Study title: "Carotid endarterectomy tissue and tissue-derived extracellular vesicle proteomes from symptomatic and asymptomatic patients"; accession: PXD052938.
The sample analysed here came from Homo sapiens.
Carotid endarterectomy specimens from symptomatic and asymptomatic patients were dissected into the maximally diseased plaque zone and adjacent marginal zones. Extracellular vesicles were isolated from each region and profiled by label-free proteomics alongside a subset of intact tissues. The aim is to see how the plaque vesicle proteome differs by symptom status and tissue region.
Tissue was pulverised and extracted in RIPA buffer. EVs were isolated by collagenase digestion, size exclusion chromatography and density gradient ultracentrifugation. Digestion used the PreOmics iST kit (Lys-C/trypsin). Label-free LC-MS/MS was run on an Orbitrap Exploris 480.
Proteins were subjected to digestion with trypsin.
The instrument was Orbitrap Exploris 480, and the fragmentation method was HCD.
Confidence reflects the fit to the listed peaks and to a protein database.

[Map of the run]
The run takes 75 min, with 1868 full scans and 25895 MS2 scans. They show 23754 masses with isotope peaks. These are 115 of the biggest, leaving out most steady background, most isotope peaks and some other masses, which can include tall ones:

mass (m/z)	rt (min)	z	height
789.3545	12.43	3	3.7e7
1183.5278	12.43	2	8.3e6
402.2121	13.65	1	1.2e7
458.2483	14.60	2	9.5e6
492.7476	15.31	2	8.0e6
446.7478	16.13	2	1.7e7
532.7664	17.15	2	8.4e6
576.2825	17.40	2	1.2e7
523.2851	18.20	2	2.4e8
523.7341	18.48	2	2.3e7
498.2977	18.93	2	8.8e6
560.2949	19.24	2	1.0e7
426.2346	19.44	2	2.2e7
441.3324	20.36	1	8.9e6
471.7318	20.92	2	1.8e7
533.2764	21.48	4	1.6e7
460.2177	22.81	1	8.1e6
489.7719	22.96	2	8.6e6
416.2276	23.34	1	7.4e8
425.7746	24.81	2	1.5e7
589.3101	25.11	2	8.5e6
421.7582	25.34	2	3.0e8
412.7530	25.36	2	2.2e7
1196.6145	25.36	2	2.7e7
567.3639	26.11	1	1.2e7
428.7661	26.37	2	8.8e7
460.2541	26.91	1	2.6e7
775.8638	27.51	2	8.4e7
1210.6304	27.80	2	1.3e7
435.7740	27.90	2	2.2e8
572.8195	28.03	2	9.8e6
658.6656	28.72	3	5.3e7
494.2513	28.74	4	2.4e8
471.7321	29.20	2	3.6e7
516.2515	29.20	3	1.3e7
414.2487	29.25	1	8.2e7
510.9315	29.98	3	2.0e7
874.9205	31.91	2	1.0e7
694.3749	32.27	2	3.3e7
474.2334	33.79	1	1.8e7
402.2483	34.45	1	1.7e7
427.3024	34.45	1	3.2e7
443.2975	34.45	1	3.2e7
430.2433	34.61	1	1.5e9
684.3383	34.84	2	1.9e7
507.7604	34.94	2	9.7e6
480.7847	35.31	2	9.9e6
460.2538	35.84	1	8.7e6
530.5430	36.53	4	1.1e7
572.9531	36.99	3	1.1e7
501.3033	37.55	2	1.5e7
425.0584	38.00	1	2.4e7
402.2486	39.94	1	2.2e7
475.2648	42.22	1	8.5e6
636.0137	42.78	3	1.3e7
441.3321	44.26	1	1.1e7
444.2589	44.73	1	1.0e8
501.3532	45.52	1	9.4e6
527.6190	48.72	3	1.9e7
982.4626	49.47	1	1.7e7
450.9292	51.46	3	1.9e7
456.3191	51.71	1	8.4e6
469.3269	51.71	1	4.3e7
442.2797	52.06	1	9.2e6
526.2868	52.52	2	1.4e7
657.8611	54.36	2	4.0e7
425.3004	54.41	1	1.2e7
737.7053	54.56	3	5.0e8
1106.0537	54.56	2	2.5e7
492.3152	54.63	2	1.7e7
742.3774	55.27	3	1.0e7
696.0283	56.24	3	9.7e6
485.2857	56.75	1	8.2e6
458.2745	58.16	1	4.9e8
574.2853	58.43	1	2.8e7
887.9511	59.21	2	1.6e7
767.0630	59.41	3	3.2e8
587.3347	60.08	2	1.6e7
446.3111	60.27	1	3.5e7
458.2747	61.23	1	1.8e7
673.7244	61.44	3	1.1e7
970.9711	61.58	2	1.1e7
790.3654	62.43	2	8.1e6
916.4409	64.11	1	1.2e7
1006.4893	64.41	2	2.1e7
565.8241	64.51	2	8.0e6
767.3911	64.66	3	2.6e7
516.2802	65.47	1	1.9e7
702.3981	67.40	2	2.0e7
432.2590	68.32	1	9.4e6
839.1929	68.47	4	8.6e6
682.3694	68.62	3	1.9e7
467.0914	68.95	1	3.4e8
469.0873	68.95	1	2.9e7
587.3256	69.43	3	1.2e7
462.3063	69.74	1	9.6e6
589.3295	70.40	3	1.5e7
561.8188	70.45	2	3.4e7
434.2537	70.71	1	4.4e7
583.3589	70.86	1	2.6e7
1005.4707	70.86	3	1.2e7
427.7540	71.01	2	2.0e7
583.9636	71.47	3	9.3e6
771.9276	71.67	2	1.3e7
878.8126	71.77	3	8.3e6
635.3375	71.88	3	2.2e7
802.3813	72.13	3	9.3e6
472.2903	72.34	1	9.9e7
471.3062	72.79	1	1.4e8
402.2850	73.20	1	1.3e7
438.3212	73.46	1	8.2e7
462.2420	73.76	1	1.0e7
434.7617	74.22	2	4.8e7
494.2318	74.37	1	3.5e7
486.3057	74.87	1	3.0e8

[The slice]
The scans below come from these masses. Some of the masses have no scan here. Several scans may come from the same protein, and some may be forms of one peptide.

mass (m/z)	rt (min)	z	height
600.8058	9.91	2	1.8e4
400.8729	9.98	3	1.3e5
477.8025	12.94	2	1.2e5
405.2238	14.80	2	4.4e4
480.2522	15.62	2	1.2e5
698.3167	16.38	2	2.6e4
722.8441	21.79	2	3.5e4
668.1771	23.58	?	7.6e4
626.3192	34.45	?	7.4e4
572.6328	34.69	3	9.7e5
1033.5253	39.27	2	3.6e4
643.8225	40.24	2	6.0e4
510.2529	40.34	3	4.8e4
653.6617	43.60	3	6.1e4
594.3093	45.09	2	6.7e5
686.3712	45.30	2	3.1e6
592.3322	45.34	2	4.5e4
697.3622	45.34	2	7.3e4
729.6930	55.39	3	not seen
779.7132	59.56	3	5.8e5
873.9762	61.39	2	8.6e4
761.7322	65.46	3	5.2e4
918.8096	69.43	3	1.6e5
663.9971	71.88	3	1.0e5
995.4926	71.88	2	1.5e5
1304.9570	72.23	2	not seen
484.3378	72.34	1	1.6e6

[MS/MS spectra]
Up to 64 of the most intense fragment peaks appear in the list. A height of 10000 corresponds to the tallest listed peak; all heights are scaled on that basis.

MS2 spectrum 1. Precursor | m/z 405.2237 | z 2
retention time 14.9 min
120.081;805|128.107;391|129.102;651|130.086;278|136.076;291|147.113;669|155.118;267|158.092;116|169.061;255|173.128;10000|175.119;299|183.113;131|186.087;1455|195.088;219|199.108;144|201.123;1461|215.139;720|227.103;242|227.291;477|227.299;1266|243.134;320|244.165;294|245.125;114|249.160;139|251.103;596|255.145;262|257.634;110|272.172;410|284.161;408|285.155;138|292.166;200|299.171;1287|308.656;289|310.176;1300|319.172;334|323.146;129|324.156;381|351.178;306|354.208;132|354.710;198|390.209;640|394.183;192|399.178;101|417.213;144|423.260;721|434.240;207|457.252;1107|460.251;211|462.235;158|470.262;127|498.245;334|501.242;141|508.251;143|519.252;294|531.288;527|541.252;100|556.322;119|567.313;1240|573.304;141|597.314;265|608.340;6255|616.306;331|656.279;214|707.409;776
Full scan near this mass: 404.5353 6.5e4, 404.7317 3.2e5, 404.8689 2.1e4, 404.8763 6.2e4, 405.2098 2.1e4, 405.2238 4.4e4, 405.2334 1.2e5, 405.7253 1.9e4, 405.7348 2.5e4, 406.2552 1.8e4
Putative IDs: unidentified

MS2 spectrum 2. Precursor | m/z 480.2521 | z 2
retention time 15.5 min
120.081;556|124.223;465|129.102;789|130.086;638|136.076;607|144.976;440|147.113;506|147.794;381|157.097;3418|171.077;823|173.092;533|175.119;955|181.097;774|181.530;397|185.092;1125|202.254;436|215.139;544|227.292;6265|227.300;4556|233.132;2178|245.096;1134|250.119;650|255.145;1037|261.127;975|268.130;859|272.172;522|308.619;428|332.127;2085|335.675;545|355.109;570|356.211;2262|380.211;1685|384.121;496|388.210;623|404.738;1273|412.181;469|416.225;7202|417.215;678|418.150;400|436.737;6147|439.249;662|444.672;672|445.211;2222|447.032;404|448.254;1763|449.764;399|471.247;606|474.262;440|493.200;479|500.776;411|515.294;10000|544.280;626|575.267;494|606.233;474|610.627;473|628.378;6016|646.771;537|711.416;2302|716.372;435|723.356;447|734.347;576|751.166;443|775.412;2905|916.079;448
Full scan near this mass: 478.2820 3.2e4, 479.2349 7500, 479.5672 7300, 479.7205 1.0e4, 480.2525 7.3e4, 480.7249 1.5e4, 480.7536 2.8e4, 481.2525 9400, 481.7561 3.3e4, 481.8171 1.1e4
Putative IDs:
- SPM[Oxidation]IVGSPR: near certain, 99%
Protein: Myeloid-associated differentiation marker (MYADM, Q96S97)
Matched peaks: [(515.294, "y5"), (416.225, "y4"), (436.737, "y8(2+)"), (628.378, "y6"), (157.097, "a2"), (775.412, "y7"), (711.416, "y7-64"), (356.211, "y7-64(2+)"), (445.211, "b4"), (233.132, "int(M[Oxidation]I-28)"), (332.127, "b3"), (448.254, "precursor-64(2+)"), (404.738, "y8-64(2+)"), (245.096, "int(PM[Oxidation])"), (185.092, "b2"), (255.145, "y2-17"), (261.127, "int(M[Oxidation]I)"), (175.119, "y1"), (268.130, "b3-64"), (417.215, "a4"), (544.280, "b5"), (388.210, "y7(2+)"), (471.247, "precursor-18(2+)"), (272.172, "y2")]

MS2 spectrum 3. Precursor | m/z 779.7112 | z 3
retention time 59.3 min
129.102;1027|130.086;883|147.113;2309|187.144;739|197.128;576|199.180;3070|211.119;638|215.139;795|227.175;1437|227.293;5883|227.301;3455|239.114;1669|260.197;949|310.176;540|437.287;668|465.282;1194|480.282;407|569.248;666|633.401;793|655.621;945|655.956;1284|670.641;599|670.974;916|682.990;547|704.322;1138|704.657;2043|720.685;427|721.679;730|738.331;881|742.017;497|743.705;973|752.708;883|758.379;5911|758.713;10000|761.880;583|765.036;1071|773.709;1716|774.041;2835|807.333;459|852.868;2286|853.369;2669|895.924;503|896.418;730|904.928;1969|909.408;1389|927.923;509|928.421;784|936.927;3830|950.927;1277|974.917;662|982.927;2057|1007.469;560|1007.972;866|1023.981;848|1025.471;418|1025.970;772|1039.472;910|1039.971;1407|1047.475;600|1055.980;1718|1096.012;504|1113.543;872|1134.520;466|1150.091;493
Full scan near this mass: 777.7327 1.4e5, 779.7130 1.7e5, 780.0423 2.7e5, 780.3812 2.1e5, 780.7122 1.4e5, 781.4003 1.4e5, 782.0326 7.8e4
Putative IDs:
- IITHPNFNGNTLDNDIM[Oxidation]LIK + a calcium ion in place of two protons (+37.947 Da) (site open): toss-up, 40%
Protein: Trypsin (P00761, Sus scrofa), a common contaminant, if the peptide is right
Matched peaks: [(758.713, "precursor-64(3+) iso1"), (758.379, "precursor-64(3+)"), (936.927, "y16(2+)"), (199.180, "a2"), (774.041, "precursor-17(3+)"), (853.369, "b15(2+) iso1"), (147.113, "y1"), (852.868, "b15(2+)"), (982.927, "b17(2+)"), (704.657, "y18(3+) iso1"), (904.928, "y16-64(2+)"), (1055.980, "y18(2+)"), (773.709, "precursor-18(3+)"), (227.175, "b2"), (1039.971, "b18(2+) iso1"), (909.408, "b16(2+)"), (465.282, "b4"), (704.322, "y18(3+)"), (129.102, "y1-18"), (260.197, "y2"), (670.974, "y17(3+) iso1"), (1039.472, "b18(2+)"), (130.086, "y1-17"), (1023.981, "y18-64(2+)"), (633.401, "y5"), (928.421, "y16-17(2+)"), (187.144, "y3(2+)"), (437.287, "a4"), (1047.475, "y18-17(2+)"), (670.641, "y17(3+)"), (927.923, "y16-18(2+)"), (1096.012, "b19(2+)"), (742.017, "y19(3+)")]

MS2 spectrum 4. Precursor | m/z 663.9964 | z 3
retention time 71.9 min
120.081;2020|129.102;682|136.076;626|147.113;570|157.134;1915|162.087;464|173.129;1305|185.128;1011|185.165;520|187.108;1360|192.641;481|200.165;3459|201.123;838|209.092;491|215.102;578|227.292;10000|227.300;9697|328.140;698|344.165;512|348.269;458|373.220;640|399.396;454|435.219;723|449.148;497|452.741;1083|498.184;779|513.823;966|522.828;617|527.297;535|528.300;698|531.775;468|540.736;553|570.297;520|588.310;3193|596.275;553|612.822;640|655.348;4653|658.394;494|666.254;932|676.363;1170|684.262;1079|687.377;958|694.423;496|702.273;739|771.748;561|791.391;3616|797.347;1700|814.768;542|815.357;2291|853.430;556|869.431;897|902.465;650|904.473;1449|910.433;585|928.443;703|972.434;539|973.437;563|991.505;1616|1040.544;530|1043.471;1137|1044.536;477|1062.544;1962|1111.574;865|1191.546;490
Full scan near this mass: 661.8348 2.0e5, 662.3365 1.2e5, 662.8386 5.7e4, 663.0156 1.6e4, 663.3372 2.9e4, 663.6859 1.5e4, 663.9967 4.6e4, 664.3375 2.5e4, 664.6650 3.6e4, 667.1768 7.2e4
Putative IDs:
- EPSDSWLIASLDLQNSSK: near certain, 99%
Protein: MAM domain-containing protein 2 (MAMDC2, Q7Z304)
Matched peaks: [(791.391, "y7"), (815.357, "b7"), (1062.544, "y10"), (797.347, "b7-18"), (991.505, "y9"), (904.473, "y8"), (676.363, "y6"), (452.741, "y8(2+)"), (684.262, "b6-18"), (498.184, "b5-18"), (702.273, "b6"), (435.219, "y4"), (928.443, "b8"), (129.102, "y1-18"), (910.433, "b8-18"), (147.113, "y1"), (209.092, "b2-18"), (1044.536, "y10-18"), (531.775, "y10(2+)")]

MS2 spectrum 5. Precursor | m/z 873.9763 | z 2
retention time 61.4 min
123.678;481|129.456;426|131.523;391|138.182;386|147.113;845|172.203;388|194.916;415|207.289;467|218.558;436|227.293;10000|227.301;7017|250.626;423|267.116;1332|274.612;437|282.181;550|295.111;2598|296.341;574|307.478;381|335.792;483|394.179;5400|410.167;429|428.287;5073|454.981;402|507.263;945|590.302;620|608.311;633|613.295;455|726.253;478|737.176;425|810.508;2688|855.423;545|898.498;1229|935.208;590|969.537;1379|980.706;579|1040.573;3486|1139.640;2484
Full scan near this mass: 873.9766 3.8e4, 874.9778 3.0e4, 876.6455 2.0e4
Putative IDs:
- M[Oxidation]FVLTVAAENQVPLAK: near certain, 99%
Protein: Cadherin-2 (CDH2, P19022)
Matched peaks: [(394.179, "b3"), (428.287, "y4"), (1040.573, "y10"), (295.111, "b2"), (1139.640, "y11"), (969.537, "y9"), (267.116, "a2"), (898.498, "y8"), (507.263, "b4"), (147.113, "y1"), (608.311, "b5"), (590.302, "b5-18"), (282.181, "int(PLA)")]

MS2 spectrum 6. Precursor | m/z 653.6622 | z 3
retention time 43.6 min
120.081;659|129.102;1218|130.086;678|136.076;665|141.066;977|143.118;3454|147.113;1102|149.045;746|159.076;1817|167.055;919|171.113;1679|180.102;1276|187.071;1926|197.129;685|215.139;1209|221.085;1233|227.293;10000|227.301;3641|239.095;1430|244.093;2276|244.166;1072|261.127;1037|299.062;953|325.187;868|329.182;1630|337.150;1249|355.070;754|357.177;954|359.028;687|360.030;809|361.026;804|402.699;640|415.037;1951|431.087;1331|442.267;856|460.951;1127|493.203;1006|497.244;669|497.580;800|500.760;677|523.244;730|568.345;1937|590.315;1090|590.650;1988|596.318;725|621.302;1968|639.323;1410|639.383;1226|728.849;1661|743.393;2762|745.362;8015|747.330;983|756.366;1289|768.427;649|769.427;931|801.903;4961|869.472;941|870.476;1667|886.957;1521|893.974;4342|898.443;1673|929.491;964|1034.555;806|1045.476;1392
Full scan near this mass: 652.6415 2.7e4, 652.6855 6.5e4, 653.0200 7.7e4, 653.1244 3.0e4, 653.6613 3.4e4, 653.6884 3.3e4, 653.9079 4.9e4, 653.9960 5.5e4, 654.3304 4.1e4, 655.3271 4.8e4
Putative IDs:
- GEGILPDGGEYKPPSDSLK: very likely, 90%
Protein: Epsilon-sarcoglycan (SGCE, O43556)
Matched peaks: [(745.362, "y14(2+)"), (801.903, "y15(2+)"), (743.393, "y7"), (244.093, "b3"), (187.071, "b2"), (159.076, "a2"), (329.182, "a4"), (886.957, "y17(2+)"), (639.323, "y12(2+)"), (129.102, "y1-18"), (147.113, "y1"), (357.177, "b4"), (1034.555, "y9"), (130.086, "y1-17"), (136.076, "Y immonium")]
Probably co-isolated: VAPEEHPTLLTEAPLNPK [z=3] - b2 171.113, y2 244.166, y5 568.345, y6 639.383, y7 768.427, y8 869.472

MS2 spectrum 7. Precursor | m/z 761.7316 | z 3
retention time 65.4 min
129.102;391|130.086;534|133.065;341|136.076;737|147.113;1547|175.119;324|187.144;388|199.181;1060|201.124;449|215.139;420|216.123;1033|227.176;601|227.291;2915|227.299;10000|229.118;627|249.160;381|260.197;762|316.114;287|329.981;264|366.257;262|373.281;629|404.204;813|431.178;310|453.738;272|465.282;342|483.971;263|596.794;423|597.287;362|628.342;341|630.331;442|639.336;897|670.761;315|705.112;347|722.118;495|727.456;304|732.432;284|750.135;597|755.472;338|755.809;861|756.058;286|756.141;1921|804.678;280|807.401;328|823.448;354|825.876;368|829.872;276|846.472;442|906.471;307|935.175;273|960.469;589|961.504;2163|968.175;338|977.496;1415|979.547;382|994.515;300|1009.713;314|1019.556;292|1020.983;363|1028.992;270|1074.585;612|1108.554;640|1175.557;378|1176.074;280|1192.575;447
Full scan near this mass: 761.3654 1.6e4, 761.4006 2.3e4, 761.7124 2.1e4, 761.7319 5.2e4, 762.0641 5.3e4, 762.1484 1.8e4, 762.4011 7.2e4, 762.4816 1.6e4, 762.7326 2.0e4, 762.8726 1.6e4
Putative IDs:
- IITHPNFNGNTLDNDIMLIK: near certain, 99%
Protein: Trypsin (P00761, Sus scrofa), a common contaminant
Matched peaks: [(961.504, "y8"), (147.113, "y1"), (199.181, "a2"), (260.197, "y2"), (1108.554, "b10"), (373.281, "y3"), (1074.585, "y9"), (227.176, "b2"), (130.086, "y1-17"), (1192.575, "b11-17"), (846.472, "y7"), (596.794, "b11-17(2+)"), (129.102, "y1-18"), (187.144, "y3(2+)"), (823.448, "b7"), (465.282, "b4"), (994.515, "b9"), (756.058, "precursor-17(3+)"), (732.432, "y6")]

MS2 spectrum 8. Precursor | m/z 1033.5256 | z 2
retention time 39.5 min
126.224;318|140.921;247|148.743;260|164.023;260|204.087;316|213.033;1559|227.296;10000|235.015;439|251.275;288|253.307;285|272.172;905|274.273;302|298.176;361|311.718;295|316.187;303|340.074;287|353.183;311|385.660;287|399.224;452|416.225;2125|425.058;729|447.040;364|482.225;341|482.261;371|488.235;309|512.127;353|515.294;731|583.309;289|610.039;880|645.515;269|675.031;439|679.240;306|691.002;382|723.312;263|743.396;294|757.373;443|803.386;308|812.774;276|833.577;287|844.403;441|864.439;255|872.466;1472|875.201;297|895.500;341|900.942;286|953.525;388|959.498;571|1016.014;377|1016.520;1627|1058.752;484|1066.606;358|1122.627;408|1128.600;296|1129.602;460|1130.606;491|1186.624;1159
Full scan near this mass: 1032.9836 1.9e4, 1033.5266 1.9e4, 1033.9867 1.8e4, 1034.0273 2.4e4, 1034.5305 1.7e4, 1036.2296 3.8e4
Against scan 2, the neutral mass is about 1106.55 Da heavier. Recurring here: scan 2's y2, y4 and y5.
Putative IDs:
- ITTTTTSSSGLGSPM[Oxidation]IVGSPR: likely, 70%
- ITTTTTSSSGLGSP[Oxidation]MIVGSPR: long shot, 20%
Protein: Myeloid-associated differentiation marker (MYADM, Q96S97)
Matched peaks (best match): [(416.225, "y4"), (1016.520, "y10"), (872.466, "y8"), (1186.624, "y12"), (272.172, "y2"), (515.294, "y5"), (959.498, "y9"), (1130.606, "y11 iso1"), (1129.602, "y11"), (399.224, "b4-18"), (1122.627, "y12-64"), (298.176, "b3-18"), (895.500, "y9-64"), (316.187, "b3")]

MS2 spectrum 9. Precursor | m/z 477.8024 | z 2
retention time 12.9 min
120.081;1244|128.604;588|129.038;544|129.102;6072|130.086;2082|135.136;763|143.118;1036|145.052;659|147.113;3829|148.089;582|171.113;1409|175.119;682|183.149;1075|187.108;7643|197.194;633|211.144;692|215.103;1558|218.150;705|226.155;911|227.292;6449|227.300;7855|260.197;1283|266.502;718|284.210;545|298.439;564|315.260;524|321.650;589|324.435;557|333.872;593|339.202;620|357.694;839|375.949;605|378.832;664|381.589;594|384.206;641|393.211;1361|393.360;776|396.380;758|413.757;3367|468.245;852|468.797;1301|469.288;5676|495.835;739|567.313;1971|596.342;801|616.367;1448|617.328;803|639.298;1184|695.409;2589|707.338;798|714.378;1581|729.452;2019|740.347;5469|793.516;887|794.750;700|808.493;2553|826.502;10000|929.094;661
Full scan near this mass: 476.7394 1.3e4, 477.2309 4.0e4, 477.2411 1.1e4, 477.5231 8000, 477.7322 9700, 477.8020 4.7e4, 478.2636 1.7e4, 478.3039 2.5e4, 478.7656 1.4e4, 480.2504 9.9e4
Putative IDs:
- KPIQEVLK: near certain, 99%
Protein: All-trans-retinol dehydrogenase [NAD(+)] ADH1B (ADH1B, P00325) (or a close relative)
Matched peaks: [(826.502, "y7"), (129.102, "y1-18"), (469.288, "precursor-17(2+)"), (147.113, "y1"), (413.757, "y7(2+)"), (695.409, "b6"), (808.493, "b7"), (130.086, "y1-17"), (729.452, "y6"), (567.313, "int(PIQEV)"), (616.367, "y5"), (468.797, "precursor-18(2+)"), (260.197, "y2"), (226.155, "b2"), (468.245, "int(PIQE)"), (596.342, "b5"), (339.202, "b6-18(2+)")]

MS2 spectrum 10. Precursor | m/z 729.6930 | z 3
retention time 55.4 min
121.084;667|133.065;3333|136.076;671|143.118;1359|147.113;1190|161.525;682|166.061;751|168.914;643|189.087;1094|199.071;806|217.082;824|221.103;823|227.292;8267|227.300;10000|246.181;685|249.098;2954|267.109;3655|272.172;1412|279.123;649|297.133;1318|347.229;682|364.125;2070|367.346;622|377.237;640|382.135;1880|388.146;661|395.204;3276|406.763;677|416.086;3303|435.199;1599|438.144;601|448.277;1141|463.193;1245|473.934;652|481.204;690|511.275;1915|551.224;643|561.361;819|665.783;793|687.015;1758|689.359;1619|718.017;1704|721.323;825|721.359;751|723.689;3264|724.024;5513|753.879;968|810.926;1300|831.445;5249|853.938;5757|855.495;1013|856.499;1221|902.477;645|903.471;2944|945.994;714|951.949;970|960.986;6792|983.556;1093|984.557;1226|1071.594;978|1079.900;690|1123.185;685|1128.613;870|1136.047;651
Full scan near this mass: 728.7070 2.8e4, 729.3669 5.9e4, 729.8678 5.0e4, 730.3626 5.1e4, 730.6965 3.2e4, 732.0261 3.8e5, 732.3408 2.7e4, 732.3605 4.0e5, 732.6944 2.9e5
Putative IDs:
- EHDVSLEIQDLRLEDYGR: very likely, 90%
Protein: Hyaluronan and proteoglycan link protein 3 (HAPLN3, Q96S86)
Matched peaks: [(960.986, "y16(2+)"), (853.938, "y14(2+)"), (724.024, "precursor-17(3+)"), (267.109, "b2"), (395.204, "y3"), (723.689, "precursor-18(3+)"), (249.098, "b2-18"), (903.471, "y15(2+)"), (364.125, "b3-18"), (511.275, "y8(2+)"), (382.135, "b3"), (689.359, "y11(2+)"), (463.193, "b4-18"), (753.879, "y12(2+)"), (481.204, "b4"), (136.076, "Y immonium")]
Probably co-isolated: DTNGSQFFITTVK [z=2] - y1 147.113, b2 217.082, y2 246.181, y3 347.229, b4 388.146, y4 448.277, y5 561.361, y7 855.495, y8 983.556

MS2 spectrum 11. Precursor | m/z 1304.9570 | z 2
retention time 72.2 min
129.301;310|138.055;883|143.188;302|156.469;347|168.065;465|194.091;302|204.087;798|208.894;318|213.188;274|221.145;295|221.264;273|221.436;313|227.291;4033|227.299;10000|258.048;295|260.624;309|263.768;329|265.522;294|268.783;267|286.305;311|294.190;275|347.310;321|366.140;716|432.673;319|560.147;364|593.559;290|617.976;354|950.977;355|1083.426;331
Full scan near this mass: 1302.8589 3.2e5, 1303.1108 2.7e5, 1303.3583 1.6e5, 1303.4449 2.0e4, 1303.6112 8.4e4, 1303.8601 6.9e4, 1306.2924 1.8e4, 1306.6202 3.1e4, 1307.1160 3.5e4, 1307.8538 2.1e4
Putative IDs: unknown

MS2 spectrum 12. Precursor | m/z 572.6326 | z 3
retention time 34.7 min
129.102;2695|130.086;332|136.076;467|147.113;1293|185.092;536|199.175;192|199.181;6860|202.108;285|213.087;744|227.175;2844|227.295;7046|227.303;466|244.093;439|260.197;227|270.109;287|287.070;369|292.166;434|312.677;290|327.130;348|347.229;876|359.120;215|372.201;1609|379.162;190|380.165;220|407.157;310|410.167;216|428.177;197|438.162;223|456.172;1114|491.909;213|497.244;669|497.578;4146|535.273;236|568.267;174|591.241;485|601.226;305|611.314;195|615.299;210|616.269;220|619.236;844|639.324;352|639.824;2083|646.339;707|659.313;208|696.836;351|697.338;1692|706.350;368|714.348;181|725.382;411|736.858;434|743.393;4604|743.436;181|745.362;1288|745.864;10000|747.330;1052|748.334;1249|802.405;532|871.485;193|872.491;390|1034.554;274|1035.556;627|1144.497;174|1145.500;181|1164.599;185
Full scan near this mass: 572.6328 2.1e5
Against scan 6, the neutral mass is about 243.09 Da lighter. The peaks in common include that scan's y1, y7, y9, y12(2+) and y14(2+).
Putative IDs:
- ILPDGGEYKPPSDSLK: near certain, 99%
Protein: Epsilon-sarcoglycan (SGCE, O43556)
Matched peaks: [(199.181, "a2"), (743.393, "y7"), (227.175, "b2"), (129.102, "y1-18"), (372.201, "y7(2+)"), (147.113, "y1"), (745.362, "y14(2+)"), (456.172, "int(PDGGE)"), (347.229, "y3"), (619.236, "int(PDGGEY)"), (646.339, "y6"), (497.244, "y14(3+)"), (136.076, "Y immonium"), (244.093, "int(GGE)"), (725.382, "y7-18"), (639.324, "y12(2+)"), (696.836, "y13(2+)"), (327.130, "int(PDGG)"), (130.086, "y1-17"), (407.157, "int(GGEY)"), (270.109, "int(PDG)"), (1034.554, "y9"), (260.197, "y2"), (359.120, "int(DGGE)"), (871.485, "y8")]

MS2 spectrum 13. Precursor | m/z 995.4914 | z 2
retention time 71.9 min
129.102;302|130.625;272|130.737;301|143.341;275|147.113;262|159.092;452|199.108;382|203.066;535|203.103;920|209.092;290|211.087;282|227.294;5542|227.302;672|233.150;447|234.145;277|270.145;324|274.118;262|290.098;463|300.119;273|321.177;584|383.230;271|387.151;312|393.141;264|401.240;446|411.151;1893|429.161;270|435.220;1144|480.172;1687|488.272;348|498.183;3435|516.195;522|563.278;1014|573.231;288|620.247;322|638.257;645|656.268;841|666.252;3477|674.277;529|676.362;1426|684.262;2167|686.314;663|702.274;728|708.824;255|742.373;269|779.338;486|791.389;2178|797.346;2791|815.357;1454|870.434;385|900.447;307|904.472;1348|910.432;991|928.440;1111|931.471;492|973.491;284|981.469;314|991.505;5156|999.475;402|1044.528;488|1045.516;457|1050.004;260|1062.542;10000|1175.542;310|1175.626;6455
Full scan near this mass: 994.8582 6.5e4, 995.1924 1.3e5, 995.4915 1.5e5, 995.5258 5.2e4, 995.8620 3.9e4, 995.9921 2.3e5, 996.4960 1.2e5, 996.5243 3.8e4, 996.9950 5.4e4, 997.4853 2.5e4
The same neutral mass as scan 4, in a different charge state and at about the same time. Shared peaks include that scan's b8, y1, y4, y6, y7, y8, y9 and y10.
Putative IDs:
- EPSDSWLIASLDLQNSSK: near certain, 99%
Protein: MAM domain-containing protein 2 (MAMDC2, Q7Z304)
Matched peaks: [(1062.542, "y10"), (1175.626, "y11"), (991.505, "y9"), (498.183, "b5-18"), (797.346, "b7-18"), (791.389, "y7"), (684.262, "b6-18"), (411.151, "b4-18"), (815.357, "b7"), (676.362, "y6"), (904.472, "y8"), (435.220, "y4"), (928.440, "b8"), (563.278, "y5"), (910.432, "b8-18"), (702.274, "b6"), (686.314, "int(PSDSWL)"), (321.177, "y3"), (203.066, "int(SD)"), (674.277, "a6"), (516.195, "b5"), (1044.528, "y10-18"), (290.098, "int(SDS)"), (1045.516, "y10-17"), (159.092, "W immonium"), (999.475, "b9"), (199.108, "a2"), (981.469, "b9-18"), (387.151, "int(PSDS)"), (900.447, "a8"), (129.102, "y1-18"), (209.092, "b2-18"), (573.231, "int(PSDSW)"), (973.491, "y9-18"), (234.145, "y2"), (300.119, "int(PSD)"), (429.161, "b4"), (147.113, "y1"), (274.118, "int(SW)")]

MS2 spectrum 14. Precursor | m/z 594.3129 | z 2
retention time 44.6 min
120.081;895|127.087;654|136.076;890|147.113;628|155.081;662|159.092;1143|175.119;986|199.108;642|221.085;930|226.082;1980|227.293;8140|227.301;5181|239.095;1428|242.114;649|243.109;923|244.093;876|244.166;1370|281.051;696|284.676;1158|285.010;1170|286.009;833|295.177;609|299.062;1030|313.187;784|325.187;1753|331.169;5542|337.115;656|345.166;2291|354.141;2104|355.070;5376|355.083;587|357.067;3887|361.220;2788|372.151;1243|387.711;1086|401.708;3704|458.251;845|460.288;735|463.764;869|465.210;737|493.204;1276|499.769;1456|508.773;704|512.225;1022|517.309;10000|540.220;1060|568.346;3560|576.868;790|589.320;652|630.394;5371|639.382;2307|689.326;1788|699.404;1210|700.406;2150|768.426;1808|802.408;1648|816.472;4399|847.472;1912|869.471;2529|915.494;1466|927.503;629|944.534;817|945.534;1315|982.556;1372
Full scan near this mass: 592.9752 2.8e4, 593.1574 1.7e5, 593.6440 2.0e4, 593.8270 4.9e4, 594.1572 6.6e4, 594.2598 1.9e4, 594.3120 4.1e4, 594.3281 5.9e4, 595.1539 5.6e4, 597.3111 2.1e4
Putative IDs:
- ENQWLGVSVR: near certain, 99%
Protein: Integrin alpha-7 (ITGA7, Q13683)
Matched peaks: [(517.309, "y5"), (630.394, "y6"), (816.472, "y7"), (361.220, "y3"), (354.141, "b3-18"), (226.082, "b2-18"), (372.151, "b3"), (159.092, "W immonium"), (540.220, "b4-18"), (175.119, "y1"), (244.093, "b2"), (463.764, "y8-18(2+)"), (944.534, "y8"), (460.288, "y4"), (927.503, "y8-17")]

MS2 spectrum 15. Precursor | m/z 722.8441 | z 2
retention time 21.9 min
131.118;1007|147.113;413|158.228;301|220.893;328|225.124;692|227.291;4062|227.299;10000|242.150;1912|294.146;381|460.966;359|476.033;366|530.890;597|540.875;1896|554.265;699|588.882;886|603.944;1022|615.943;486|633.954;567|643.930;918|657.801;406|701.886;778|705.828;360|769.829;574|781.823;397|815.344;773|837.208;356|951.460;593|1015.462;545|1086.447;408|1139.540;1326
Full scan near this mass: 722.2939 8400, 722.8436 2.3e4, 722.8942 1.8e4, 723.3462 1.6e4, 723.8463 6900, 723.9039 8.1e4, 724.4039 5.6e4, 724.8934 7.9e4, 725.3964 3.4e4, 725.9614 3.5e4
Putative IDs:
- LQSTTVM[Oxidation]NPYM[Oxidation]K: near certain, 99%
Protein: Apolipoprotein B-100 (APOB, P04114)
Matched peaks: [(242.150, "b2"), (1139.540, "y10-64"), (815.344, "y6"), (554.265, "y4"), (225.124, "b2-17"), (951.460, "y8-64"), (1015.462, "y8"), (147.113, "y1"), (294.146, "y2")]

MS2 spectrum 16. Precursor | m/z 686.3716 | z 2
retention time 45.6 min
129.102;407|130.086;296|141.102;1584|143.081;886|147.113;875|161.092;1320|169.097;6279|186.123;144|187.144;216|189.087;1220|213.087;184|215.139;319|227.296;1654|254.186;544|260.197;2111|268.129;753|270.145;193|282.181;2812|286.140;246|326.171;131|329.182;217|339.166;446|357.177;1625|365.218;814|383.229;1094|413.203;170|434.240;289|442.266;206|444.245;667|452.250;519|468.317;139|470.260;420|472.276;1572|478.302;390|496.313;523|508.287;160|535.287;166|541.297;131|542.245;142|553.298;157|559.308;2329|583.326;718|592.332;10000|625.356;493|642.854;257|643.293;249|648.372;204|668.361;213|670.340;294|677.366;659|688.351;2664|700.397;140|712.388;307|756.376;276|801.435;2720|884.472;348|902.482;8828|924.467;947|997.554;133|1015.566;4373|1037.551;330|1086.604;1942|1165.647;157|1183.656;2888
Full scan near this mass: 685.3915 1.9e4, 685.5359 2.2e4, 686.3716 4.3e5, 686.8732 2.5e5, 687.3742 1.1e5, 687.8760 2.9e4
Putative IDs:
- STPAITLESPDIK: near certain, 99%
Protein: NADH-cytochrome b5 reductase 3 (CYB5R3, P00387)
Matched peaks: [(592.332, "y11(2+)"), (902.482, "y8"), (169.097, "int(PA)"), (1015.566, "y9"), (1183.656, "y11"), (282.181, "int(PAI)"), (801.435, "y7"), (688.351, "y6"), (559.308, "y5"), (260.197, "y2"), (1086.604, "y10"), (357.177, "b4"), (141.102, "int(PA-28)"), (472.276, "y4"), (161.092, "a2"), (189.087, "b2"), (383.229, "int(TPAI)"), (147.113, "y1"), (268.129, "b3-18"), (583.326, "y11-18(2+)"), (677.366, "precursor-18(2+)"), (496.313, "int(PAITL)"), (452.250, "b5-18"), (625.356, "int(PAITLE)"), (339.166, "b4-18"), (470.260, "b5"), (129.102, "y1-18"), (884.472, "y8-18"), (215.139, "int(IT)"), (130.086, "y1-17"), (670.340, "y6-18"), (642.854, "y12(2+)"), (286.140, "b3"), (329.182, "a4"), (187.144, "int(IT-28)"), (442.266, "a5"), (270.145, "int(TPA)"), (213.087, "int(PD)"), (413.203, "int(SPDI)"), (535.287, "y10-17(2+)"), (508.287, "y9(2+)"), (553.298, "b6-18"), (1165.647, "y11-18"), (997.554, "y9-18"), (326.171, "int(PDI)"), (541.297, "y5-18")]

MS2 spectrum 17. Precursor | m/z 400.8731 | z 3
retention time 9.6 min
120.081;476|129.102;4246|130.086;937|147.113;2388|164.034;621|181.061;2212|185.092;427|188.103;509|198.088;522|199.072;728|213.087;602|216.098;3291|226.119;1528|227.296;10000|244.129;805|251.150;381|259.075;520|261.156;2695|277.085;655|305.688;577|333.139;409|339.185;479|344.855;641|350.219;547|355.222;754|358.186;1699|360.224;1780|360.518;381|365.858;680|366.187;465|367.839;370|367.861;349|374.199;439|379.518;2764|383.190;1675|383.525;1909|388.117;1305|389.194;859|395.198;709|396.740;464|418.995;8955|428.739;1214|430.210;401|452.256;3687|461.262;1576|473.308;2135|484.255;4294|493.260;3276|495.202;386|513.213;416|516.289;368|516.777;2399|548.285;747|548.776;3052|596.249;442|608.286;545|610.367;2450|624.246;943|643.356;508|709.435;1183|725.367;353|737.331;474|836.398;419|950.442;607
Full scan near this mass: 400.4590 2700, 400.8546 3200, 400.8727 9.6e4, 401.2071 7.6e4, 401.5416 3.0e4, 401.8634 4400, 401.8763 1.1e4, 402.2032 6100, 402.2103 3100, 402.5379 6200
Putative IDs:
- SQEM[Oxidation]VHLVNK: near certain, 99%
Protein: CD44 antigen (CD44, P16070)
Matched peaks: [(484.255, "y8-18(2+)"), (129.102, "y1-18"), (216.098, "b2"), (493.260, "y8(2+)"), (548.776, "y9-17(2+)"), (261.156, "y2"), (610.367, "y5"), (147.113, "y1"), (473.308, "y4"), (360.224, "y3"), (461.262, "y8-64(2+)"), (428.739, "y7(2+)"), (709.435, "y6"), (130.086, "y1-17"), (244.129, "y2-17"), (355.222, "y6(2+)"), (548.285, "y9-18(2+)"), (199.072, "b2-17"), (395.198, "precursor-17(3+)"), (305.688, "y5(2+)"), (350.219, "int(VHL)"), (198.088, "b2-18"), (188.103, "a2"), (396.740, "y7-64(2+)"), (513.213, "int(EM[Oxidation]VH)")]

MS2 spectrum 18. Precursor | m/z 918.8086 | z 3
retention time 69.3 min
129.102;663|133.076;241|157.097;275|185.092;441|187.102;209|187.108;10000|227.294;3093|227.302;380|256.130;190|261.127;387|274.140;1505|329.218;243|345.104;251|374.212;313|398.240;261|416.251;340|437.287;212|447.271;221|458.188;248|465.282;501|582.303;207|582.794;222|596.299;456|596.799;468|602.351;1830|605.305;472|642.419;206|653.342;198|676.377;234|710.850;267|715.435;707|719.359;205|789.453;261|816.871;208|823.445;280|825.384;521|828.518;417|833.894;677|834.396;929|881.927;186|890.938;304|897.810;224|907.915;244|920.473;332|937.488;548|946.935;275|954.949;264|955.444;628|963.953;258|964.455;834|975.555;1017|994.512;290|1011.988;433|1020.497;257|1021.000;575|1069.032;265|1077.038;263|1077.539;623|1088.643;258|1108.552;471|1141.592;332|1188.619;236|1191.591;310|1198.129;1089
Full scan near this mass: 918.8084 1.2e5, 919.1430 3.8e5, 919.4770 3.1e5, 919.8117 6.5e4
Against scan 7, this peptide measures about 471.23 Da heavier. Shared peaks include scan 7's b4, b7, b9 and b10.
Putative IDs:
- IITHPNFNGNTLDNDIM[Oxidation]LIKLSSPA: near certain, 99%
Protein: Trypsin (P00761, Sus scrofa), a common contaminant
Matched peaks: [(187.108, "y2"), (602.351, "y6"), (274.140, "y3"), (975.555, "y9"), (834.396, "b15(2+) iso1"), (715.435, "y7"), (833.894, "b15(2+)"), (955.444, "b17-17(2+)"), (1077.539, "b19(2+) iso1"), (1021.000, "b18(2+) iso1"), (937.488, "b8"), (825.384, "b15-17(2+)"), (465.282, "b4"), (605.305, "b11(2+)"), (1108.552, "b10"), (596.799, "b11-18(2+) iso1"), (596.299, "b11-18(2+)"), (185.092, "int(SP)"), (1011.988, "b18-17(2+)"), (828.518, "y8"), (261.127, "int(IM[Oxidation])"), (416.251, "int(KLSS)"), (374.212, "int(IM[Oxidation]L)"), (1191.591, "b11-18"), (994.512, "b9"), (823.445, "b7"), (157.097, "int(SP-28)"), (710.850, "b13-17(2+)"), (954.949, "b17-18(2+)"), (1077.038, "b19(2+)"), (963.953, "b17(2+)"), (1088.643, "y10"), (1020.497, "b18(2+)"), (345.104, "int(DND)"), (458.188, "int(LDND)"), (329.218, "int(KLS)"), (1188.619, "b21-18(2+)"), (676.377, "b6"), (447.271, "b4-18"), (437.287, "a4"), (719.359, "b13(2+)"), (256.130, "y3-18"), (881.927, "b16-17(2+)")]

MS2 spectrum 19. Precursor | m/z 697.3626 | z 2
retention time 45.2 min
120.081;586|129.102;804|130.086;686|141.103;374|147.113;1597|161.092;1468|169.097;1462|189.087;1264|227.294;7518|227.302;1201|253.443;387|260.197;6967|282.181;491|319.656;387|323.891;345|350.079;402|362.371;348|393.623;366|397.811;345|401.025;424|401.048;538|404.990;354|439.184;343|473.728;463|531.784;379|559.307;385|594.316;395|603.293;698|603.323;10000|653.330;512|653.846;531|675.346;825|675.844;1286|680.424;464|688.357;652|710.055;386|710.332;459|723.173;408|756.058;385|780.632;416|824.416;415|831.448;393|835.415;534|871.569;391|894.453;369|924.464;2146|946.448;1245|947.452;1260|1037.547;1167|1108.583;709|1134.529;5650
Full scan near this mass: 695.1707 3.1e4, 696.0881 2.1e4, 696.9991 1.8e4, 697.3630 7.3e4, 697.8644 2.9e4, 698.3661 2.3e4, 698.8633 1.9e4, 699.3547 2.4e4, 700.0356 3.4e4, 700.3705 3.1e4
Compared with scan 16, the neutral mass is about 21.98 Da heavier. The peaks in common include that scan's b2, y1, y2 and y5. Shifted by that mass, divided by the ion's charge: that scan's y6 to 710.332, y8 to 924.464, y9 to 1037.547, y10 to 1108.583, y11(2+) to 603.323.
Putative IDs:
- STPAITLESPDIK, carrying a sodium ion in place of a proton (+21.982 Da) at an undetermined site: very likely, 90%
Protein: NADH-cytochrome b5 reductase 3 (CYB5R3, P00387)
Matched peaks: [(603.323, "y11(2+)"), (260.197, "y2"), (1134.529, "b11"), (924.464, "y8"), (147.113, "y1"), (161.092, "a2"), (169.097, "int(PA)"), (189.087, "b2"), (1037.547, "y9"), (129.102, "y1-18"), (1108.583, "y10"), (130.086, "y1-17"), (688.357, "precursor-18(2+)"), (835.415, "b8"), (653.846, "y12(2+)"), (282.181, "int(PAI)"), (710.332, "y6"), (594.316, "y11-18(2+)"), (559.307, "y5"), (141.103, "int(PA-28)")]

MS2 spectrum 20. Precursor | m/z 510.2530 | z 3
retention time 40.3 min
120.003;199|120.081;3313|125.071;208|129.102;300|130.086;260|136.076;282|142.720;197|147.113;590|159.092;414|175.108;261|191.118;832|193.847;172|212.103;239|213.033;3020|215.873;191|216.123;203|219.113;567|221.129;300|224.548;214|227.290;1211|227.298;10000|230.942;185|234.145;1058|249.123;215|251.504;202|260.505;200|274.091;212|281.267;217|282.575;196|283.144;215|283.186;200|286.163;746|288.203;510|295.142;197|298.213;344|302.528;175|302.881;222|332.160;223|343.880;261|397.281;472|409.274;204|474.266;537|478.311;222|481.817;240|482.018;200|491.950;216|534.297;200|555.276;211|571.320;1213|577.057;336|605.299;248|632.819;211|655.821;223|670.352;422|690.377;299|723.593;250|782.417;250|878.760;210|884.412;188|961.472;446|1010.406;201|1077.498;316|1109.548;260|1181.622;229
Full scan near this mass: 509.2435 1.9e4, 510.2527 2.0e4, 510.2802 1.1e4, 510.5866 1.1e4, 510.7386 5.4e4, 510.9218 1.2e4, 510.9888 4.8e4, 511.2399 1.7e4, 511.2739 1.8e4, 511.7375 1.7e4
Putative IDs:
- FATTFYQHLADSK: near certain, 99%
Protein: Antithrombin-III (SERPINC1, P01008)
Matched peaks: [(120.081, "F immonium"), (234.145, "y2"), (191.118, "a2"), (147.113, "y1"), (219.113, "b2"), (961.472, "y8"), (670.352, "y6"), (129.102, "y1-18"), (136.076, "Y immonium"), (1109.548, "b9"), (130.086, "y1-17"), (605.299, "y10(2+)"), (655.821, "y11(2+)"), (555.276, "b9(2+)")]

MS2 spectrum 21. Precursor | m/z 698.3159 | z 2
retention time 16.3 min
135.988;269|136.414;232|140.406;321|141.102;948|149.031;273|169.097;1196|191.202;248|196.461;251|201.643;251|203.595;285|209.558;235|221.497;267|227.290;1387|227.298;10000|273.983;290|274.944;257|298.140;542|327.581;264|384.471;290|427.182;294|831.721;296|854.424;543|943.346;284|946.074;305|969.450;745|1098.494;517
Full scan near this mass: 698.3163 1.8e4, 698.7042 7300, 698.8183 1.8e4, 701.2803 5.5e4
Putative IDs:
- PAEEDTNVYTEK: very likely, 85%
Protein: Syndecan-2 (SDC2, P34741)
Matched peaks: [(169.097, "b2"), (141.102, "a2"), (969.450, "y8"), (854.424, "y7"), (298.140, "b3"), (1098.494, "y9"), (427.182, "b4")]

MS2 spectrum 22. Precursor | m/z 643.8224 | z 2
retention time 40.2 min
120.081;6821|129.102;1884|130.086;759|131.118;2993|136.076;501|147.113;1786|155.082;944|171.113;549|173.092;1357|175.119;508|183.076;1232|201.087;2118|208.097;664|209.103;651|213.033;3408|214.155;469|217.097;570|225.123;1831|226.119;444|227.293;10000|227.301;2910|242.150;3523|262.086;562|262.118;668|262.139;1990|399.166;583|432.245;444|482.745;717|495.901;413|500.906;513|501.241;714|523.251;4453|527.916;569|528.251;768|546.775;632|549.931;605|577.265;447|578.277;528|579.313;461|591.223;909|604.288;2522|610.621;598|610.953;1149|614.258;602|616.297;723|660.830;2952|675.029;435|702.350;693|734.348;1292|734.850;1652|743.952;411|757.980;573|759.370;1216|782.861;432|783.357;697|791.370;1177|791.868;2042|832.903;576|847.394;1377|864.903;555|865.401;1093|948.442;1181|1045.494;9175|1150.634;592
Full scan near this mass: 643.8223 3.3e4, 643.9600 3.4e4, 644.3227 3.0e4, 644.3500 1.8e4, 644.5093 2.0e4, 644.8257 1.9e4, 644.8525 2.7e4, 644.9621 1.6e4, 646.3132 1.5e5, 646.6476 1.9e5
Putative IDs:
- LQPTWNDLGDK: near certain, 99%
Protein: Thioredoxin domain-containing protein 5 (TXNDC5, Q8NBS9)
Matched peaks: [(1045.494, "y9"), (523.251, "y9(2+)"), (242.150, "b2"), (262.139, "y2"), (129.102, "y1-18"), (225.123, "b2-17"), (147.113, "y1"), (847.394, "y7"), (948.442, "y8"), (130.086, "y1-17"), (614.258, "int(PTWND)"), (578.277, "y10-18(2+)"), (214.155, "a2"), (432.245, "y4")]

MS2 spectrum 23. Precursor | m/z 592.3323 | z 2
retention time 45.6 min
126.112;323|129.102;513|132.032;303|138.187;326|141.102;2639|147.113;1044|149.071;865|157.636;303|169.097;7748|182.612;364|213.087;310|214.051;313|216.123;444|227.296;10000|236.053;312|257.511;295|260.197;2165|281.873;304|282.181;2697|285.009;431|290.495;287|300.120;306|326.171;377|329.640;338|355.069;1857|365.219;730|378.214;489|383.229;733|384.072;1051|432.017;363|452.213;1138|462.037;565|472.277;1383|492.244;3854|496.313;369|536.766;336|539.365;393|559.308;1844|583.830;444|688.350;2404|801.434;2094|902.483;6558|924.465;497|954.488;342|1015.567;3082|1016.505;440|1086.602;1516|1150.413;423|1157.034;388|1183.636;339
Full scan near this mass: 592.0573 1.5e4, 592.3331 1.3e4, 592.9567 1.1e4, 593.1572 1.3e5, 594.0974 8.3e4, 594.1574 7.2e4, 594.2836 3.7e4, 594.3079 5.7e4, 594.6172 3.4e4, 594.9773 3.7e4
Relative to scan 16, this peptide measures about 188.08 Da lighter. The peaks in common include that scan's y2, y4, y5, y6, y7, y8, y9 and y10. Shifted by that mass: that scan's b4 to 169.097 (b2 here), b5 to 282.181 (b3 here).
Putative IDs:
- PAITLESPDIK: near certain, 99%
Protein: NADH-cytochrome b5 reductase 3 (CYB5R3, P00387)
Matched peaks: [(169.097, "b2"), (902.483, "y8"), (1015.567, "y9"), (282.181, "b3"), (141.102, "a2"), (688.350, "y6"), (260.197, "y2"), (801.434, "y7"), (559.308, "y5"), (1086.602, "y10"), (472.277, "y4"), (147.113, "y1"), (383.229, "b4"), (365.219, "b4-18"), (129.102, "y1-18"), (924.465, "b9"), (326.171, "int(PDI)"), (496.313, "b5"), (213.087, "int(PD)"), (300.120, "int(SPD)")]

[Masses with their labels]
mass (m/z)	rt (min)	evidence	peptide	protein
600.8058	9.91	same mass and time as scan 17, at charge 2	SQEM[Oxidation]VHLVNK	CD44
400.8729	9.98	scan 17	SQEM[Oxidation]VHLVNK	CD44
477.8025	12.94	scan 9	KPIQEVLK	ADH1B (or a close relative)
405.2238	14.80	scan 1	unknown	-
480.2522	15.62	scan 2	SPM[Oxidation]IVGSPR	MYADM
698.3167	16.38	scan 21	PAEEDTNVYTEK	SDC2
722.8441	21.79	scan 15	LQSTTVM[Oxidation]NPYM[Oxidation]K	APOB
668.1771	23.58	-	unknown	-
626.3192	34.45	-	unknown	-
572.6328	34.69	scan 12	ILPDGGEYKPPSDSLK	SGCE
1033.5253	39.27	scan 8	ITTTTTSSSGLGSPM[Oxidation]IVGSPR (site uncertain)	MYADM
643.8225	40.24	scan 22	LQPTWNDLGDK	TXNDC5
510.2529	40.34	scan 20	FATTFYQHLADSK	SERPINC1
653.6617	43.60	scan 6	GEGILPDGGEYKPPSDSLK	SGCE
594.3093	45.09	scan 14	ENQWLGVSVR	ITGA7
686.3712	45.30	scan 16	STPAITLESPDIK	CYB5R3
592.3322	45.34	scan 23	PAITLESPDIK	CYB5R3
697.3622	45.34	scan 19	STPAITLESPDIK + a sodium ion in place of a proton (+21.982 Da) (site open)	CYB5R3
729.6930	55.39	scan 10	EHDVSLEIQDLRLEDYGR	HAPLN3
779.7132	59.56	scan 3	IITHPNFNGNTLDNDIM[Oxidation]LIK with a calcium ion in place of two protons (+37.947 Da) (unlocalised) (only a guess)	Trypsin (P00761) of Sus scrofa, a contaminant, if the peptide is right
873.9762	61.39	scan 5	M[Oxidation]FVLTVAAENQVPLAK	CDH2
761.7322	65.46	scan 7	IITHPNFNGNTLDNDIMLIK	Trypsin (P00761) of Sus scrofa, a contaminant
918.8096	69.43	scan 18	IITHPNFNGNTLDNDIM[Oxidation]LIKLSSPA	Trypsin (P00761) of Sus scrofa, a contaminant
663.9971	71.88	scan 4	EPSDSWLIASLDLQNSSK	MAMDC2
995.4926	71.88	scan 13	EPSDSWLIASLDLQNSSK	MAMDC2
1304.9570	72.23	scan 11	unknown	-
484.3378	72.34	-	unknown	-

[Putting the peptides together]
- Scans 2 and 8: 2 peptides of Myeloid-associated differentiation marker (MYADM, Q96S97). These scans cover residues 10-30 of its 322 residues.
- Scans 6 and 12: 2 peptides of Epsilon-sarcoglycan (SGCE, O43556). These scans cover residues 291-309 of its 437 residues.
- Scans 7 and 18: 2 peptides of Trypsin (P00761, Sus scrofa), a common contaminant. These scans cover residues 78-102 of its 231 residues. Scan 3 may belong here too.
- Scans 16, 19 and 23: 2 peptides of NADH-cytochrome b5 reductase 3 (CYB5R3, P00387). These scans cover residues 30-42 of its 301 residues.